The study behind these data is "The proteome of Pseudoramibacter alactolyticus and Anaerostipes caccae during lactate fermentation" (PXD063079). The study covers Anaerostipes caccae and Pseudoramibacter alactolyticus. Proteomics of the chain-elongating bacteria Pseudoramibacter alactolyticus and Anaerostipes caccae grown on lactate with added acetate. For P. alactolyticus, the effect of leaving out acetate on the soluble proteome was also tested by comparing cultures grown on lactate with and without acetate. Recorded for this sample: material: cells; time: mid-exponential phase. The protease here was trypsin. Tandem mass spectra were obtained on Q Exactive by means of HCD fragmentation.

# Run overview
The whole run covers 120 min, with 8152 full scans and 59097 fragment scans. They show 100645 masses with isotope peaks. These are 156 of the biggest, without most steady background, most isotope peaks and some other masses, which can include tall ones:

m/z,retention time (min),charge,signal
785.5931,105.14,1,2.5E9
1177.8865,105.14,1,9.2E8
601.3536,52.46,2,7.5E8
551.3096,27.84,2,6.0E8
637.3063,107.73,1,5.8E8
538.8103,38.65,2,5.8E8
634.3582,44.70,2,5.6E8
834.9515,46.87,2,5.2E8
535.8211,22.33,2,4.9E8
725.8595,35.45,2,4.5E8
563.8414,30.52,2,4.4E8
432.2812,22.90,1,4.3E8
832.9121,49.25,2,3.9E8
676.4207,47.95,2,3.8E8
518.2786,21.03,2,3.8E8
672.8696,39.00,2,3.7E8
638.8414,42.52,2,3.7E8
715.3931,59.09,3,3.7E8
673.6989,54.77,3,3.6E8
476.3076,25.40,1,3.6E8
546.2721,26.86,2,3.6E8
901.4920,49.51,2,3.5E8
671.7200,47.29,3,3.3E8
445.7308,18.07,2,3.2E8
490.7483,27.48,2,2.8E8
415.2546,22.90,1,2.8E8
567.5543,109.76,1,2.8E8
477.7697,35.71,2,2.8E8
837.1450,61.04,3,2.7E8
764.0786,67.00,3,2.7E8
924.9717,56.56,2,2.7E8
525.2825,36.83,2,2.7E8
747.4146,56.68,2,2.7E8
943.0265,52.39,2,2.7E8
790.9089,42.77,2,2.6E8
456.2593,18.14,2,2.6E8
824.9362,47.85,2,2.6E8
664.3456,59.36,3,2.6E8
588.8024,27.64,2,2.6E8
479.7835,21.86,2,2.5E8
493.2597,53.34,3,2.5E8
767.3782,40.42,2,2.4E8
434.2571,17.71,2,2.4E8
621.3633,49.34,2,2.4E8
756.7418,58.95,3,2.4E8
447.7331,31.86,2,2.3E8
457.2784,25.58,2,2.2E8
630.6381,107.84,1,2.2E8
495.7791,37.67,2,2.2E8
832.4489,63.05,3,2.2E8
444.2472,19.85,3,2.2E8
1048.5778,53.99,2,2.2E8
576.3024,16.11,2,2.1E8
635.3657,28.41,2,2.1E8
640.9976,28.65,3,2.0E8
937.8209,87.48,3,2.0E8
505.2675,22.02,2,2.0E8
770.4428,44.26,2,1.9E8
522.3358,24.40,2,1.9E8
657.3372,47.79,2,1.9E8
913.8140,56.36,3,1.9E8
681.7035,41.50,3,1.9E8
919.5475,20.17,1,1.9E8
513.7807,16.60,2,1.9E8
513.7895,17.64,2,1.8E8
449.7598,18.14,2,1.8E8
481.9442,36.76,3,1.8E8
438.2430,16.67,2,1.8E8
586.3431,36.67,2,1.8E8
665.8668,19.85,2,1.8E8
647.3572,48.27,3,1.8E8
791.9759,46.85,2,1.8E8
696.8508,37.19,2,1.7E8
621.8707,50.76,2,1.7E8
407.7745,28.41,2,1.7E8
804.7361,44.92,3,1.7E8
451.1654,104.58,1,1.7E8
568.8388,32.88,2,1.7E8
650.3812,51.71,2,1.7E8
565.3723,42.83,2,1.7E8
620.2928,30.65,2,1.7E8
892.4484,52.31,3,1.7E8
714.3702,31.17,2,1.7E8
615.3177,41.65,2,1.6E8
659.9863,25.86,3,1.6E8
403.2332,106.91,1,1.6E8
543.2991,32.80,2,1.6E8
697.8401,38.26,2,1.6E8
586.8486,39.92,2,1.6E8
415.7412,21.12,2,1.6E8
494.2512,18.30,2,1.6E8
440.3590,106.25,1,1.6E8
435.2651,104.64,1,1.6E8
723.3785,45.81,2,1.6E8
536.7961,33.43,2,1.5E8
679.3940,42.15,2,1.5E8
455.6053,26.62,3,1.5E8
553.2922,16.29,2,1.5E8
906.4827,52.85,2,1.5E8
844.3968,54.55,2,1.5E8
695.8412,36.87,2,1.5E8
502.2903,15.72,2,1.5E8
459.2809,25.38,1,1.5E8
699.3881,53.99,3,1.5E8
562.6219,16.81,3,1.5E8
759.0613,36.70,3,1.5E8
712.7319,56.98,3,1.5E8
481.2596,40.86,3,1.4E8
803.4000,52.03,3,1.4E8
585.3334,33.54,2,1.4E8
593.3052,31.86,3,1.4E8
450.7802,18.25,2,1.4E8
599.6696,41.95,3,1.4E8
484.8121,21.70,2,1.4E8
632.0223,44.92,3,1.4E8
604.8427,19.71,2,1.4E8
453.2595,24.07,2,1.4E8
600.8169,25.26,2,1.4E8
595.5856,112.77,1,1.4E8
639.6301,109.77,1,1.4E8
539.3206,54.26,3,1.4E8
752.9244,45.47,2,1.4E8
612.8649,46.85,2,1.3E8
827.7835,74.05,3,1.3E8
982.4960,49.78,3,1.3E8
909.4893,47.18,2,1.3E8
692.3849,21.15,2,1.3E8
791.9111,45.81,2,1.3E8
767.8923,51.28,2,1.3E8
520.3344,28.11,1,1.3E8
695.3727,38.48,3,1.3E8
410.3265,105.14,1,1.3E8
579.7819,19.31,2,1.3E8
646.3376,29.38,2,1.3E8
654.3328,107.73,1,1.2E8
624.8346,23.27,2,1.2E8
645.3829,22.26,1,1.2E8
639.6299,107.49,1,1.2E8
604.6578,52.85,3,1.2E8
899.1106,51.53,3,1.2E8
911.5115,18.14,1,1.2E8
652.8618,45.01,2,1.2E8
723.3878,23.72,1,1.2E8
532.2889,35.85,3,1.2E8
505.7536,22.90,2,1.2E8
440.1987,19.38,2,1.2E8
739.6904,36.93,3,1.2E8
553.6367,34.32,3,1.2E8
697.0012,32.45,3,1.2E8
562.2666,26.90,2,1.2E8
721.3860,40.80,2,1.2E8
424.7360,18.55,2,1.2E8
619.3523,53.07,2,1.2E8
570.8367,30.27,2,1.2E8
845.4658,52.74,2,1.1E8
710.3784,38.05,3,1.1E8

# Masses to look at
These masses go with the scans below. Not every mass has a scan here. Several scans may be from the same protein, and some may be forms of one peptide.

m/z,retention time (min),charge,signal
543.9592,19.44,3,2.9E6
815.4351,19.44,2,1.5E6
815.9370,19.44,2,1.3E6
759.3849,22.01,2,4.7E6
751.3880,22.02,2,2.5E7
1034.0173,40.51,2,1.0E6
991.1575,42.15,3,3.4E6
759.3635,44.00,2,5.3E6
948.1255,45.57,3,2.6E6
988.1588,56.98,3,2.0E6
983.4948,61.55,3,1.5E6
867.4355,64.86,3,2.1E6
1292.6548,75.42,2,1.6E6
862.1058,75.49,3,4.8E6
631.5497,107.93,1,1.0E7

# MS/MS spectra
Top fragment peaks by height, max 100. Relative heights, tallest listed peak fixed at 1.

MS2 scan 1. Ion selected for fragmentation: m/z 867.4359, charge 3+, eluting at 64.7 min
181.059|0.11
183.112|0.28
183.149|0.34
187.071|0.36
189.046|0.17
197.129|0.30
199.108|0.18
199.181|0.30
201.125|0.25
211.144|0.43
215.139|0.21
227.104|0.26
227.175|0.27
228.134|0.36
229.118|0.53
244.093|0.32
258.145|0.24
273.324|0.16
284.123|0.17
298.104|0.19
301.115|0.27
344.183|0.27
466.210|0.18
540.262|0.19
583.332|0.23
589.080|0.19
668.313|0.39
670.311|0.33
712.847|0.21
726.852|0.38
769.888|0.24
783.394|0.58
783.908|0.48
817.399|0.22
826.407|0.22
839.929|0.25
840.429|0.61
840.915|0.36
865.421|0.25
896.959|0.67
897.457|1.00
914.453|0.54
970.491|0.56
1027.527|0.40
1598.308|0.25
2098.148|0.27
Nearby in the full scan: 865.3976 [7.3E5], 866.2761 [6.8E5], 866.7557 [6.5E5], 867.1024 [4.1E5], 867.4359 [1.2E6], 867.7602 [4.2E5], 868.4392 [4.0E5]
Assignment: LPPYM(+15.99)QNILDHGGLINFLNEGEV as its M+1 isotope - 65% or LPPYMQNILDH(+15.99)GGLINFLNEGEV as its M+1 isotope - 10% or LPP(+15.99)YMQNILDHGGLINFLNEGEV as its M+1 isotope - 5%
Peak labels, taking the likeliest candidate:
211.144 → b2 +LP
726.852 → b13^2
783.394 → b14^2 +L
839.929 → b15^2 +I
896.959 → b16^2 +N
970.491 → b17^2 +F
229.118 → y2-H2O
183.149 → a2
228.134 → internal GGL
301.115 → internal NEG
840.429 → b15^2 M+1
897.457 → b16^2 M+1

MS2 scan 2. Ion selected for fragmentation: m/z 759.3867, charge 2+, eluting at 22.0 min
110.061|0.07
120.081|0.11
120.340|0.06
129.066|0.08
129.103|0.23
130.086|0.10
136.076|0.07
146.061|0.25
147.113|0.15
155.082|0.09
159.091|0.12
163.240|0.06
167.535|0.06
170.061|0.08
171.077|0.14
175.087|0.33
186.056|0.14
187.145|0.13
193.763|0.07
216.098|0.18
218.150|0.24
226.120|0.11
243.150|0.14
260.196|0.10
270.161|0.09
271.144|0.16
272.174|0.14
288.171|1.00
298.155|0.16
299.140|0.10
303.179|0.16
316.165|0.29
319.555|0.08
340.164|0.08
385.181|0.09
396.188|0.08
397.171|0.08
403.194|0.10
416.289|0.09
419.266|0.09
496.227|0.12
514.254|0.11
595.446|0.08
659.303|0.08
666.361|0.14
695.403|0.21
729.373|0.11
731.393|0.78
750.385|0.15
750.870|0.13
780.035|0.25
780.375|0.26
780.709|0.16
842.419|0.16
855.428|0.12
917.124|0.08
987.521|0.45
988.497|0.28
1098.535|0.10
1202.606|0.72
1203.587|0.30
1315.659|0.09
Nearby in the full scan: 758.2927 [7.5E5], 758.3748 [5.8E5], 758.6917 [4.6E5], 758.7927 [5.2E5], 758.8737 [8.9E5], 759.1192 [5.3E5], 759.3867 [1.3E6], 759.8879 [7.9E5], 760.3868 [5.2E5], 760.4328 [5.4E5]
Assignment: W(+15.99)LSQGAQPTDTVAK - 75%
Peak labels:
147.113 → y1 +K
218.150 → y2 +A
731.393 → y7
987.521 → y10 +GAQ
1202.606 → y12 +SQ
316.165 → b2 +W(+15.99)L
403.194 → b3 +S
129.103 → y1-H2O
130.086 → y1-NH3
842.419 → y8-NH3
1098.535 → y11-NH3
298.155 → b2-H2O
385.181 → b3-H2O
175.087 → a1
288.171 → a2
750.385 → precursor-H2O^2
750.870 → precursor-NH3^2
129.066 → internal GA
216.098 → internal SQ
226.120 → internal QP
514.254 → internal PTDTV
159.091 → imm(W)

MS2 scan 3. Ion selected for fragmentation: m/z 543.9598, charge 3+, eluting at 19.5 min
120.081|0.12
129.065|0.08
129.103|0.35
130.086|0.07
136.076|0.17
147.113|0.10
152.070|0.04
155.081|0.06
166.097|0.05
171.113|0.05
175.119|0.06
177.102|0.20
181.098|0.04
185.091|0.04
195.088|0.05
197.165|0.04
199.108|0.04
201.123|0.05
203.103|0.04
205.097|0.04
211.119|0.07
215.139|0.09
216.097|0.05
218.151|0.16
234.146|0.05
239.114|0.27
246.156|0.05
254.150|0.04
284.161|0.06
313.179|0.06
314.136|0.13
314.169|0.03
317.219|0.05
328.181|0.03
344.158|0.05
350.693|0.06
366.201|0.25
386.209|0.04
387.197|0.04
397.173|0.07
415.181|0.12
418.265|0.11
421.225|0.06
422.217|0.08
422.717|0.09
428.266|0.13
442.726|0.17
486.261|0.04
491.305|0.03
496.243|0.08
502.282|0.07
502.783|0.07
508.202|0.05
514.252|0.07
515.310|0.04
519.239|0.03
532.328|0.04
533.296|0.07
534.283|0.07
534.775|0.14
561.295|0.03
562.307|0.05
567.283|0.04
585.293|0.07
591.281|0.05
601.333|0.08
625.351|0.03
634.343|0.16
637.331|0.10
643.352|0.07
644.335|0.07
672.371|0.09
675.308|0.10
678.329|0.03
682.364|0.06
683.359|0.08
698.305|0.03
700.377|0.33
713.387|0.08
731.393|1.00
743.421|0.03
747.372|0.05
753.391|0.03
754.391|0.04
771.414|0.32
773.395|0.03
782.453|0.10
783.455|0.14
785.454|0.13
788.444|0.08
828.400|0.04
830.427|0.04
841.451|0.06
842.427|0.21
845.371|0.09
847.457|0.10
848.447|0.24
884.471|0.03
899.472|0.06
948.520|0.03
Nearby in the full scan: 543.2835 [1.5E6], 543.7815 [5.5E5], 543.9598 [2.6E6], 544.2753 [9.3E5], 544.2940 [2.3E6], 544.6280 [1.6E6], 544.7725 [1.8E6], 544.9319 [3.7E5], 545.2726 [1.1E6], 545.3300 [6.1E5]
Assignment: KWLSQGAQPTDTVAK - 99%
Peak labels:
147.113 → y1 +K
218.151 → y2 +A
317.219 → y3 +V
418.265 → y4 +T
533.296 → y5 +D
634.343 → y6 +T
731.393 → y7 +P
366.201 → y7^2
428.266 → b3 +KWL
643.352 → b5 +SQ
700.377 → b6 +G
350.693 → b6^2
771.414 → b7 +A
386.209 → b7^2
899.472 → b8 +Q
129.103 → y1-H2O
130.086 → y1-NH3
201.123 → y2-NH3
713.387 → y7-H2O
842.427 → y8-NH3
421.225 → y8-H2O^2
625.351 → b5-H2O
313.179 → b5-H2O^2
682.364 → b6-H2O
754.391 → b7-NH3
743.421 → a7
129.065 → internal GA
171.113 → internal VA
181.098 → internal PT-H2O
199.108 → internal PT
216.097 → internal SQ
314.136 → internal PTD
344.158 → internal SQGA
415.181 → internal PTDT
514.252 → internal PTDTV

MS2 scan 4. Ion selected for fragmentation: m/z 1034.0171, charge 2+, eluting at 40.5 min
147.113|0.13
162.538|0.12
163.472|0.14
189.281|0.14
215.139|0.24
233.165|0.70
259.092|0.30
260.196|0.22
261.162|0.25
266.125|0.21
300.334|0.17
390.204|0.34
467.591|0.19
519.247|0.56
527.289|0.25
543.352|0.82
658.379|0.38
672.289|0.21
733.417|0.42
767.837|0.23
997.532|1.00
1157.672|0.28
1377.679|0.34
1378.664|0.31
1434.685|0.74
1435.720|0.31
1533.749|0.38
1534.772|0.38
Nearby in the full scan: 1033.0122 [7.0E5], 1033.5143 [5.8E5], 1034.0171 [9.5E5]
Assignment: FIEEIGTYDPNQDPSVIK as its M+2 isotope - 90%
Peak labels:
147.113 → y1 +K
260.196 → y2 +I
543.352 → y5 +PSV
658.379 → y6 +D
997.532 → y9 +PNQ
261.162 → b2 +FI
390.204 → b3 +E
519.247 → b4 +E
233.165 → a2
259.092 → internal EE

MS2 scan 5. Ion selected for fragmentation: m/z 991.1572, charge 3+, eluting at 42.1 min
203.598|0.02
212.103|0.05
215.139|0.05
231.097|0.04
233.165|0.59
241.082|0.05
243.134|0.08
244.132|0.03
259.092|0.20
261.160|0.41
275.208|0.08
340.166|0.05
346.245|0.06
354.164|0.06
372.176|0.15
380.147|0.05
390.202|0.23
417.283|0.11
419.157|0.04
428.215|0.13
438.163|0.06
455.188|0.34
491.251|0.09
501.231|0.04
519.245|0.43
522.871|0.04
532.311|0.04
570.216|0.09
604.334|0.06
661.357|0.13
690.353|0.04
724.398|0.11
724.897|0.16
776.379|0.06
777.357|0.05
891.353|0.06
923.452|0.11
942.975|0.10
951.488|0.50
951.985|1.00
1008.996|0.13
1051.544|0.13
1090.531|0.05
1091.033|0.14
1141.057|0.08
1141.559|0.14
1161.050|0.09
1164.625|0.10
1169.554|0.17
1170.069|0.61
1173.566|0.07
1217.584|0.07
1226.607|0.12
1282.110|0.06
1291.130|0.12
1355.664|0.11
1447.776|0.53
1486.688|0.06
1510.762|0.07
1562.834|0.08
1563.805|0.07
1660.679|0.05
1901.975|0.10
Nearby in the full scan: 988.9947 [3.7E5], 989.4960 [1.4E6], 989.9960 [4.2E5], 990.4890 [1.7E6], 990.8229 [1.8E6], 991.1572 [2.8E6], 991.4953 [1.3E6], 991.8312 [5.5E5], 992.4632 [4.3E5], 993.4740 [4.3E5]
Assignment: FIEEIGTYDPNQDPSVIKFDEDAAKK as its M+2 isotope - 98%
Peak labels:
275.208 → y2 +KK
346.245 → y3 +A
417.283 → y4 +A
532.311 → y5 +D
661.357 → y6 +E
776.379 → y7 +D
923.452 → y8 +F
1051.544 → y9 +K
1164.625 → y10 +I
1447.776 → y13 +PSV
724.398 → y13^2
1562.834 → y14 +D
1901.975 → y17 +PNQ
951.488 → y17^2
1008.996 → y18^2 +D
1090.531 → y19^2 +Y
1141.057 → y20^2 +T
1169.554 → y21^2 +G
261.160 → b2 +FI
390.202 → b3 +E
519.245 → b4 +E
942.975 → y17-NH3^2
1161.050 → y21-NH3^2
1217.584 → y22-NH3^2
1282.110 → y23-NH3^2
501.231 → b4-H2O
233.165 → a2
491.251 → a4
212.103 → internal PN
215.139 → internal IE-CO
231.097 → internal EE-CO
241.082 → internal EE-H2O
243.134 → internal IE
259.092 → internal EE
354.164 → internal IEE-H2O
372.176 → internal IEE
380.147 → internal TYD
455.188 → internal DPNQ
724.897 → y13^2 M+1
951.985 → y17^2 M+1
1091.033 → y19^2 M+1
1141.559 → y20^2 M+1

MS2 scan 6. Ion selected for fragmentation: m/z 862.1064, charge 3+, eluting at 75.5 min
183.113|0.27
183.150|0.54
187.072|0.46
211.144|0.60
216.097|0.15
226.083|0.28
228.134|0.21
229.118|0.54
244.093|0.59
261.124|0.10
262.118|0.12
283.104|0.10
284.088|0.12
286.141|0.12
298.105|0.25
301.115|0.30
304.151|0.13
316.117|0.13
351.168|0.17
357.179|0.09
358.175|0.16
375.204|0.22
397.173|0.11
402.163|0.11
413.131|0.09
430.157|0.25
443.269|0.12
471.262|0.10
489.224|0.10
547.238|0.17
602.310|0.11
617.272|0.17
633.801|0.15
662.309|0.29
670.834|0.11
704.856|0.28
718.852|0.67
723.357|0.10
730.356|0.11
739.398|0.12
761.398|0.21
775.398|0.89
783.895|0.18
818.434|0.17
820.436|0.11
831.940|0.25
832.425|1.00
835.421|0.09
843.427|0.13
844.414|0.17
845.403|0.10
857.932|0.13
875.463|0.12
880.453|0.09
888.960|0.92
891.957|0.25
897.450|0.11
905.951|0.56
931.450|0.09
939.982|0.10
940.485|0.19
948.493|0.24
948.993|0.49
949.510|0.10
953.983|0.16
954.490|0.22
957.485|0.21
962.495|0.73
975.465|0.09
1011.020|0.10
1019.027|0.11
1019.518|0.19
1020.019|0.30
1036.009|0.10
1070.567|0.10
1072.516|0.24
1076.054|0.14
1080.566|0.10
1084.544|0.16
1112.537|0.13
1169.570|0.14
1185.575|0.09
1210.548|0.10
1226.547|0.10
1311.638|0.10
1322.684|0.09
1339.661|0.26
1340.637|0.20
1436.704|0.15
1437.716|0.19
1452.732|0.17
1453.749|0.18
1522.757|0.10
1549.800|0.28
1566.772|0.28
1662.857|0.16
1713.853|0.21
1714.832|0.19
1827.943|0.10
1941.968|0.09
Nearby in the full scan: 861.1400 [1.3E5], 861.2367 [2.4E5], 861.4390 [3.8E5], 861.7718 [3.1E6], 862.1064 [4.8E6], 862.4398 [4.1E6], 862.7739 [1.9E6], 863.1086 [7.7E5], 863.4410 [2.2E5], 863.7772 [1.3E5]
Assignment: LPPYMQNILDHGGLINFLNEGEV as its M+1 isotope - 99%
Peak labels:
304.151 → y3 +GEV
547.238 → y5 +NE
211.144 → b2 +LP
471.262 → b4 +PY
602.310 → b5 +M
730.356 → b6 +Q
844.414 → b7 +N
957.485 → b8 +I
1070.567 → b9 +L
1436.704 → b13
718.852 → b13^2
1549.800 → b14 +L
775.398 → b14^2
1662.857 → b15 +I
831.940 → b15^2
888.960 → b16^2 +N
962.495 → b17^2 +F
1019.027 → b18^2 +L
1076.054 → b19^2 +N
229.118 → y2-H2O
286.141 → y3-H2O
880.453 → b16-NH3^2
953.983 → b17-NH3^2
183.150 → a2
443.269 → a4
228.134 → internal GGL
283.104 → internal NEG-H2O
298.105 → internal EGE-H2O
301.115 → internal NEG
316.117 → internal EGE
357.179 → internal LNE
358.175 → internal PPY
375.204 → internal INF
430.157 → internal NEGE
617.272 → internal PPYMQ
954.490 → b17-NH3^2 M+1
1437.716 → b13 M+1

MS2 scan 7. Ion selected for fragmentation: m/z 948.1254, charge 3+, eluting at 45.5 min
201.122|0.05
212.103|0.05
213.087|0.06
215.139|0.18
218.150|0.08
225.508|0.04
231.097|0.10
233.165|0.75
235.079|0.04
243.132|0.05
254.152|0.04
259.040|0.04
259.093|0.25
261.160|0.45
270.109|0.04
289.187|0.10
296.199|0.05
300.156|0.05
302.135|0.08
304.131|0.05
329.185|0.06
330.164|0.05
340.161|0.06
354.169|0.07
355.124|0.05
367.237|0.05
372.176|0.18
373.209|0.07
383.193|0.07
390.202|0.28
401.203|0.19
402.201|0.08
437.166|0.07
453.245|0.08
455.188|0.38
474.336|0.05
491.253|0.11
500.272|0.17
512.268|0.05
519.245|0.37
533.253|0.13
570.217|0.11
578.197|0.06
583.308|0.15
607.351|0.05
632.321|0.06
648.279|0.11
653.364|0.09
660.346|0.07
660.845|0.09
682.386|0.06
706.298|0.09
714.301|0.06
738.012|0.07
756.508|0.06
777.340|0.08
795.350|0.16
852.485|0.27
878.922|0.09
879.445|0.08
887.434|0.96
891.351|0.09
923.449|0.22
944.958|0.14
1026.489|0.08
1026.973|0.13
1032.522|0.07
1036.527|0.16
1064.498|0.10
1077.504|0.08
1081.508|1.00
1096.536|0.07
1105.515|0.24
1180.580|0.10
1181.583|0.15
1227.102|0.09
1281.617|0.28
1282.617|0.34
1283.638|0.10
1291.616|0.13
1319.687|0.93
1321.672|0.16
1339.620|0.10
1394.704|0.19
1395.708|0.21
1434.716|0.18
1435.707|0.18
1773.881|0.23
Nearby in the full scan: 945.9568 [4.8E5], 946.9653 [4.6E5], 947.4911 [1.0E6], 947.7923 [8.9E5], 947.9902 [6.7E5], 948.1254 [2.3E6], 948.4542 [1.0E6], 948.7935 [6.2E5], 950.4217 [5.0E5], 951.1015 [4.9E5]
Assignment: FIEEIGTYDPNQDPSVIKFDEDAAK as its M+1 isotope - 99%
Peak labels:
218.150 → y2 +AK
289.187 → y3 +A
533.253 → y5 +ED
648.279 → y6 +D
795.350 → y7 +F
923.449 → y8 +K
1036.527 → y9 +I
1319.687 → y12 +PSV
660.346 → y12^2
1434.716 → y13 +D
1773.881 → y16 +PNQ
887.434 → y16^2
944.958 → y17^2 +D
1026.489 → y18^2 +Y
1105.515 → y20^2 +GT
261.160 → b2 +FI
390.202 → b3 +E
519.245 → b4 +E
632.321 → b5 +I
201.122 → y2-NH3
777.340 → y7-H2O
878.922 → y16-NH3^2
1339.620 → b24-NH3^2
233.165 → a2
491.253 → a4
212.103 → internal PN
213.087 → internal DP
215.139 → internal IE-CO
231.097 → internal EE-CO
243.132 → internal IE
259.093 → internal EE
300.156 → internal EIG
340.161 → internal PNQ
372.176 → internal IEE
401.203 → internal EIGT
437.166 → internal GTYD
455.188 → internal DPNQ
660.845 → y12^2 M+1
1435.707 → y13 M+1

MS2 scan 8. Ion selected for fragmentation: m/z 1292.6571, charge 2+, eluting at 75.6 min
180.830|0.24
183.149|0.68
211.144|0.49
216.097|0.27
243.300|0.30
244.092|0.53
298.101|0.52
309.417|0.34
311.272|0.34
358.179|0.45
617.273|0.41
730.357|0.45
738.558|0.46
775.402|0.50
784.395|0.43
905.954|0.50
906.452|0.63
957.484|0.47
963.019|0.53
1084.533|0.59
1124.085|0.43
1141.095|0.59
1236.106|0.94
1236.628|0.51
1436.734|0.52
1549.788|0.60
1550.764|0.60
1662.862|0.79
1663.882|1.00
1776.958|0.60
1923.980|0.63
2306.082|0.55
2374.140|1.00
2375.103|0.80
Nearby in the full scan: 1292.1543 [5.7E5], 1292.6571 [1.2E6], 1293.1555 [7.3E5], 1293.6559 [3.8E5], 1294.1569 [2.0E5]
Assignment: LPPYMQNILDHGGLINFLNEGEV as its M+1 isotope - 45% or LPPYMQNILDHGGLINFLN(+0.98)EGEV - 35%
Peak labels, taking the likeliest candidate:
211.144 → b2 +LP
730.357 → b6
957.484 → b8 +NI
1549.788 → b14
775.402 → b14^2
1662.862 → b15 +I
1923.980 → b17 +NF
183.149 → a2
358.179 → internal PPY
617.273 → internal PPYMQ

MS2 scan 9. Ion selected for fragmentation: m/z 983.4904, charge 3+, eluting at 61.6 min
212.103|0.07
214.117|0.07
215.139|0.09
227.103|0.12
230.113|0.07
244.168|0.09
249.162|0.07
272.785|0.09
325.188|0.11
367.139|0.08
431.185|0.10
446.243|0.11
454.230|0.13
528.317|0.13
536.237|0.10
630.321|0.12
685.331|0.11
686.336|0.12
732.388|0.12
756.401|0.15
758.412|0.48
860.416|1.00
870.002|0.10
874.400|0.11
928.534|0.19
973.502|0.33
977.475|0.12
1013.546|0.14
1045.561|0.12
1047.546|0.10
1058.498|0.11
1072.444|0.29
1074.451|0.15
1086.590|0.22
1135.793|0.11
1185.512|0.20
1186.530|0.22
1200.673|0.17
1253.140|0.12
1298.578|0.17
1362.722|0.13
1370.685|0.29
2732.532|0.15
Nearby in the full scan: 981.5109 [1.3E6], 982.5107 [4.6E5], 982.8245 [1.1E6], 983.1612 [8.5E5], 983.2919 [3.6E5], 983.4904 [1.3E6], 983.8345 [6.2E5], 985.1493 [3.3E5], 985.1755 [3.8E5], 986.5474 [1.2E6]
Assignment: FHNDVDTDQIIASQYLLLPNIEEMK as its M+2 isotope - 85%
Peak labels:
536.237 → y4
860.416 → y7 +PNI
973.502 → y8 +L
1086.590 → y9 +L
1362.722 → y11 +YL
1072.444 → b9
1185.512 → b10 +I
1298.578 → b11 +I
685.331 → b12^2 +A
874.400 → b15^2 +SQY
325.188 → internal LPN
454.230 → internal PNIE

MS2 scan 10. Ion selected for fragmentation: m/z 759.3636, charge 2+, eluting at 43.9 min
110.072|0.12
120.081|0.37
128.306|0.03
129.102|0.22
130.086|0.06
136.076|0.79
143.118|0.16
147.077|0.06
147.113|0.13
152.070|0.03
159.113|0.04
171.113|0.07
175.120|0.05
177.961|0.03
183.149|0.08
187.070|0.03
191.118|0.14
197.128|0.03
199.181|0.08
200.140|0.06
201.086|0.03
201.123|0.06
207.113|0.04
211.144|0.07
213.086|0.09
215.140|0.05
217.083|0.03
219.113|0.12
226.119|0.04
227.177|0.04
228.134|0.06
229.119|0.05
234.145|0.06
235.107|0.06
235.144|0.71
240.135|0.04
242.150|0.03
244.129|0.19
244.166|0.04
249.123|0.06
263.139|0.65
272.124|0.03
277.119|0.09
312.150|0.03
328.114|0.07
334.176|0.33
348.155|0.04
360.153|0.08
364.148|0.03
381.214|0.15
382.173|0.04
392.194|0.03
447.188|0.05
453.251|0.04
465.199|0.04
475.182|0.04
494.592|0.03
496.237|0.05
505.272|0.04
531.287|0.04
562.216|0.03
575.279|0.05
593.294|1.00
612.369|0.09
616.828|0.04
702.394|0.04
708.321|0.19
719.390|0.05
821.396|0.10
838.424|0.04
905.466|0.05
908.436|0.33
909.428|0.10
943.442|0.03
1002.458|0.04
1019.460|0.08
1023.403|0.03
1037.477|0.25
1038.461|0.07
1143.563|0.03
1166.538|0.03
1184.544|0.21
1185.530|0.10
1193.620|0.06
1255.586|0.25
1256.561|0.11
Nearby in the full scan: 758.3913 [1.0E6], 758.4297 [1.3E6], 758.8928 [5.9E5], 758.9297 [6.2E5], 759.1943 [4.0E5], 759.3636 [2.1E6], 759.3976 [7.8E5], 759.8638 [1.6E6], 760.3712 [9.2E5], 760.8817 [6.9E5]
Assignment: VYAFESIDPDFSK - 99%
Peak labels:
147.113 → y1 +K
234.145 → y2 +S
381.214 → y3 +F
496.237 → y4 +D
593.294 → y5 +P
708.321 → y6 +D
908.436 → y8 +SI
1037.477 → y9 +E
1184.544 → y10 +F
1255.586 → y11 +A
263.139 → b2 +VY
334.176 → b3 +A
129.102 → y1-H2O
130.086 → y1-NH3
575.279 → y5-H2O
1019.460 → y9-H2O
1166.538 → y10-H2O
235.144 → a2
191.118 → internal AF-CO
201.123 → internal SI
207.113 → internal YA-CO
213.086 → internal DP
217.083 → internal ES
219.113 → internal AF
229.119 → internal ID
235.107 → internal YA
249.123 → internal FE-CO
277.119 → internal FE
328.114 → internal DPD
348.155 → internal AFE
360.153 → internal PDF
364.148 → internal FES
382.173 → internal YAF
447.188 → internal PDFS
475.182 → internal DPDF
120.081 → imm(F)
136.076 → imm(Y)

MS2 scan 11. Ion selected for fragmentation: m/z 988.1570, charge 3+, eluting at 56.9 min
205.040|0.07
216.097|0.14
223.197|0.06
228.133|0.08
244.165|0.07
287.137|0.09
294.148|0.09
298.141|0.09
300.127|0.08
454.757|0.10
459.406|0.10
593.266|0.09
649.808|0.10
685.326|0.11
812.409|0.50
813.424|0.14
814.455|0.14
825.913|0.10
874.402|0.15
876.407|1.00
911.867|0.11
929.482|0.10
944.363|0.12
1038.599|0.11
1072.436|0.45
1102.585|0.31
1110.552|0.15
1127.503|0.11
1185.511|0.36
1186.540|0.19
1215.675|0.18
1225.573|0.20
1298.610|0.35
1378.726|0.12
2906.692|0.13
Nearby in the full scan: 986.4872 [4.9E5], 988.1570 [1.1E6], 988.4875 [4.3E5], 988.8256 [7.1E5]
Assignment: FHNDVDTDQIIASQYLLLPNIEEM(+15.99)K - 90%
Peak labels:
294.148 → y2 +M(+15.99)K
876.407 → y7
1102.585 → y9 +LL
1215.675 → y10 +L
1378.726 → y11 +Y
944.363 → b8
1072.436 → b9 +Q
1185.511 → b10 +I
593.266 → b10^2
1298.610 → b11 +I
649.808 → b11^2
685.326 → b12^2 +A
874.402 → b15^2 +SQY
298.141 → b5-H2O^2
216.097 → internal SQ
228.133 → internal NI
287.137 → internal ASQ

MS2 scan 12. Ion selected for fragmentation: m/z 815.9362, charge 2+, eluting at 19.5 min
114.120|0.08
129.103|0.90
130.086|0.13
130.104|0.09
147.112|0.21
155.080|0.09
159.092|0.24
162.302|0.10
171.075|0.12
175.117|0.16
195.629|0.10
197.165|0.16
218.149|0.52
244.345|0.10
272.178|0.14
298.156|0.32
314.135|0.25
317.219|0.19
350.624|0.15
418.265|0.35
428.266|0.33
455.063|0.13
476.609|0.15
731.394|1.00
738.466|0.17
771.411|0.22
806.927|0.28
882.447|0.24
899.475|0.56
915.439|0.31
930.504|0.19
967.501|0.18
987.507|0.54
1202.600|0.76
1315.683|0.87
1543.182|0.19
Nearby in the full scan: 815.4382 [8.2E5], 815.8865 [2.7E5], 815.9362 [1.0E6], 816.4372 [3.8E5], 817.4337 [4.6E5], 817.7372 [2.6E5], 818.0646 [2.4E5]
Assignment: KWLSQGAQPTDTVAK as its M+1 isotope - 99%
Peak labels:
147.112 → y1 +K
218.149 → y2 +A
317.219 → y3 +V
418.265 → y4 +T
731.394 → y7 +PTD
987.507 → y10 +GAQ
1202.600 → y12 +SQ
1315.683 → y13 +L
428.266 → b3 +KWL
771.411 → b7
899.475 → b8 +Q
129.103 → y1-H2O
130.086 → y1-NH3
298.156 → b2-NH3
882.447 → b8-NH3
806.927 → precursor-NH3^2
314.135 → internal PTD
159.092 → imm(W)
130.104 → y1-H2O M+1

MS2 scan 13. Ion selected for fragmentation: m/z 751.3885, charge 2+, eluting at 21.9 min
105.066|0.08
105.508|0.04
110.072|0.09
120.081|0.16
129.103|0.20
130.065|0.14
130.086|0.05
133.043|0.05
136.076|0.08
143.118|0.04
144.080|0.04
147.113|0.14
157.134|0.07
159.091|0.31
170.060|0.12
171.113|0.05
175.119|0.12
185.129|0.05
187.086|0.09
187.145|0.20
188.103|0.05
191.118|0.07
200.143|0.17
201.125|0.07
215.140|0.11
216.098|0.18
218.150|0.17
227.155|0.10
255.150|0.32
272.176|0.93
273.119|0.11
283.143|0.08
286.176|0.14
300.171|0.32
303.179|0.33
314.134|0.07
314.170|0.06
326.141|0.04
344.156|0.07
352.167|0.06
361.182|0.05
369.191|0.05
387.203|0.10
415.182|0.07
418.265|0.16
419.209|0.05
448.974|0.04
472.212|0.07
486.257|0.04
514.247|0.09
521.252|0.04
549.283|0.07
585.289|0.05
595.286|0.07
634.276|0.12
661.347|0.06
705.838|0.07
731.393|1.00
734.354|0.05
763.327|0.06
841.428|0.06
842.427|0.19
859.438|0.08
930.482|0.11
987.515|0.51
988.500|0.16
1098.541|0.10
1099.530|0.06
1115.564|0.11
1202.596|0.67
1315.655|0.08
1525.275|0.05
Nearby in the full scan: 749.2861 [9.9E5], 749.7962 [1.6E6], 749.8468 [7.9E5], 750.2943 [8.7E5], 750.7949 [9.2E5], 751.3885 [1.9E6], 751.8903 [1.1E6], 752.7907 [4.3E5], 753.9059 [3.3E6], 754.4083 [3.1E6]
Compared with scan 3, this peptide measures about 128.10 Da lighter. Shared peaks include scan 3's y1, y2, y4 and y7. Shifted by that mass: that scan's b3 to 300.171 (b2 here).
Assignment: WLSQGAQPTDTVAK - 99%
Peak labels:
147.113 → y1 +K
218.150 → y2 +A
418.265 → y4 +TV
731.393 → y7 +PTD
859.438 → y8 +Q
930.482 → y9 +A
987.515 → y10 +G
1115.564 → y11 +Q
1202.596 → y12 +S
300.171 → b2 +WL
387.203 → b3 +S
129.103 → y1-H2O
130.086 → y1-NH3
201.125 → y2-NH3
841.428 → y8-H2O
842.427 → y8-NH3
1098.541 → y11-NH3
549.283 → y11-H2O^2
369.191 → b3-H2O
272.176 → a2
143.118 → internal VA-CO
171.113 → internal VA
188.103 → internal SQ-CO
216.098 → internal SQ
273.119 → internal SQG
314.134 → internal PTD
344.156 → internal SQGA
415.182 → internal PTDT
514.247 → internal PTDTV
585.289 → internal PTDTVA
159.091 → imm(W)

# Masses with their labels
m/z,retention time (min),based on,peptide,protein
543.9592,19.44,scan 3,KWLSQGAQPTDTVAK,rpsP
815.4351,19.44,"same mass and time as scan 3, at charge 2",KWLSQGAQPTDTVAK,rpsP
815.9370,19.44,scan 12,KWLSQGAQPTDTVAK as its M+1 isotope,rpsP
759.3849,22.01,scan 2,W(+15.99)LSQGAQPTDTVAK (uncertain),"rpsP, if the peptide is right"
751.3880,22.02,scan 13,WLSQGAQPTDTVAK,rpsP
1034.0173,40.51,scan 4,FIEEIGTYDPNQDPSVIK as its M+2 isotope,rpsP
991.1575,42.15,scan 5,FIEEIGTYDPNQDPSVIKFDEDAAKK as its M+2 isotope,rpsP
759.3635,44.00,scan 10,VYAFESIDPDFSK,leuD
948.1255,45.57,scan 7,FIEEIGTYDPNQDPSVIKFDEDAAK as its M+1 isotope,rpsP
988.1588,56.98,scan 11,FHNDVDTDQIIASQYLLLPNIEEM(+15.99)K,leuD
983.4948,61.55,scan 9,FHNDVDTDQIIASQYLLLPNIEEMK as its M+2 isotope,leuD
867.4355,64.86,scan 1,LPPYM(+15.99)QNILDHGGLINFLNEGEV as its M+1 isotope (site uncertain),leuD
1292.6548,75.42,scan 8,LPPYMQNILDHGGLINFLNEGEV as its M+1 isotope (uncertain),leuD
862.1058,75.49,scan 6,LPPYMQNILDHGGLINFLNEGEV as its M+1 isotope,leuD
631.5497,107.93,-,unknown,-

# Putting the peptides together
- Scans 1, 6, 8, 9, 10 and 11: 3 peptides of 3-isopropylmalate dehydratase small subunit (leuD, B0MIT7, Anaerostipes caccae). These scans cover residues 7-44 and 136-158 of its 158 residues.
- Scans 3, 4, 5, 7, 12 and 13: 5 peptides of Small ribosomal subunit protein bS16 (rpsP, B0MJ60, Anaerostipes caccae). These scans cover residues 38-77 of its 86 residues. Scan 2 may belong here too.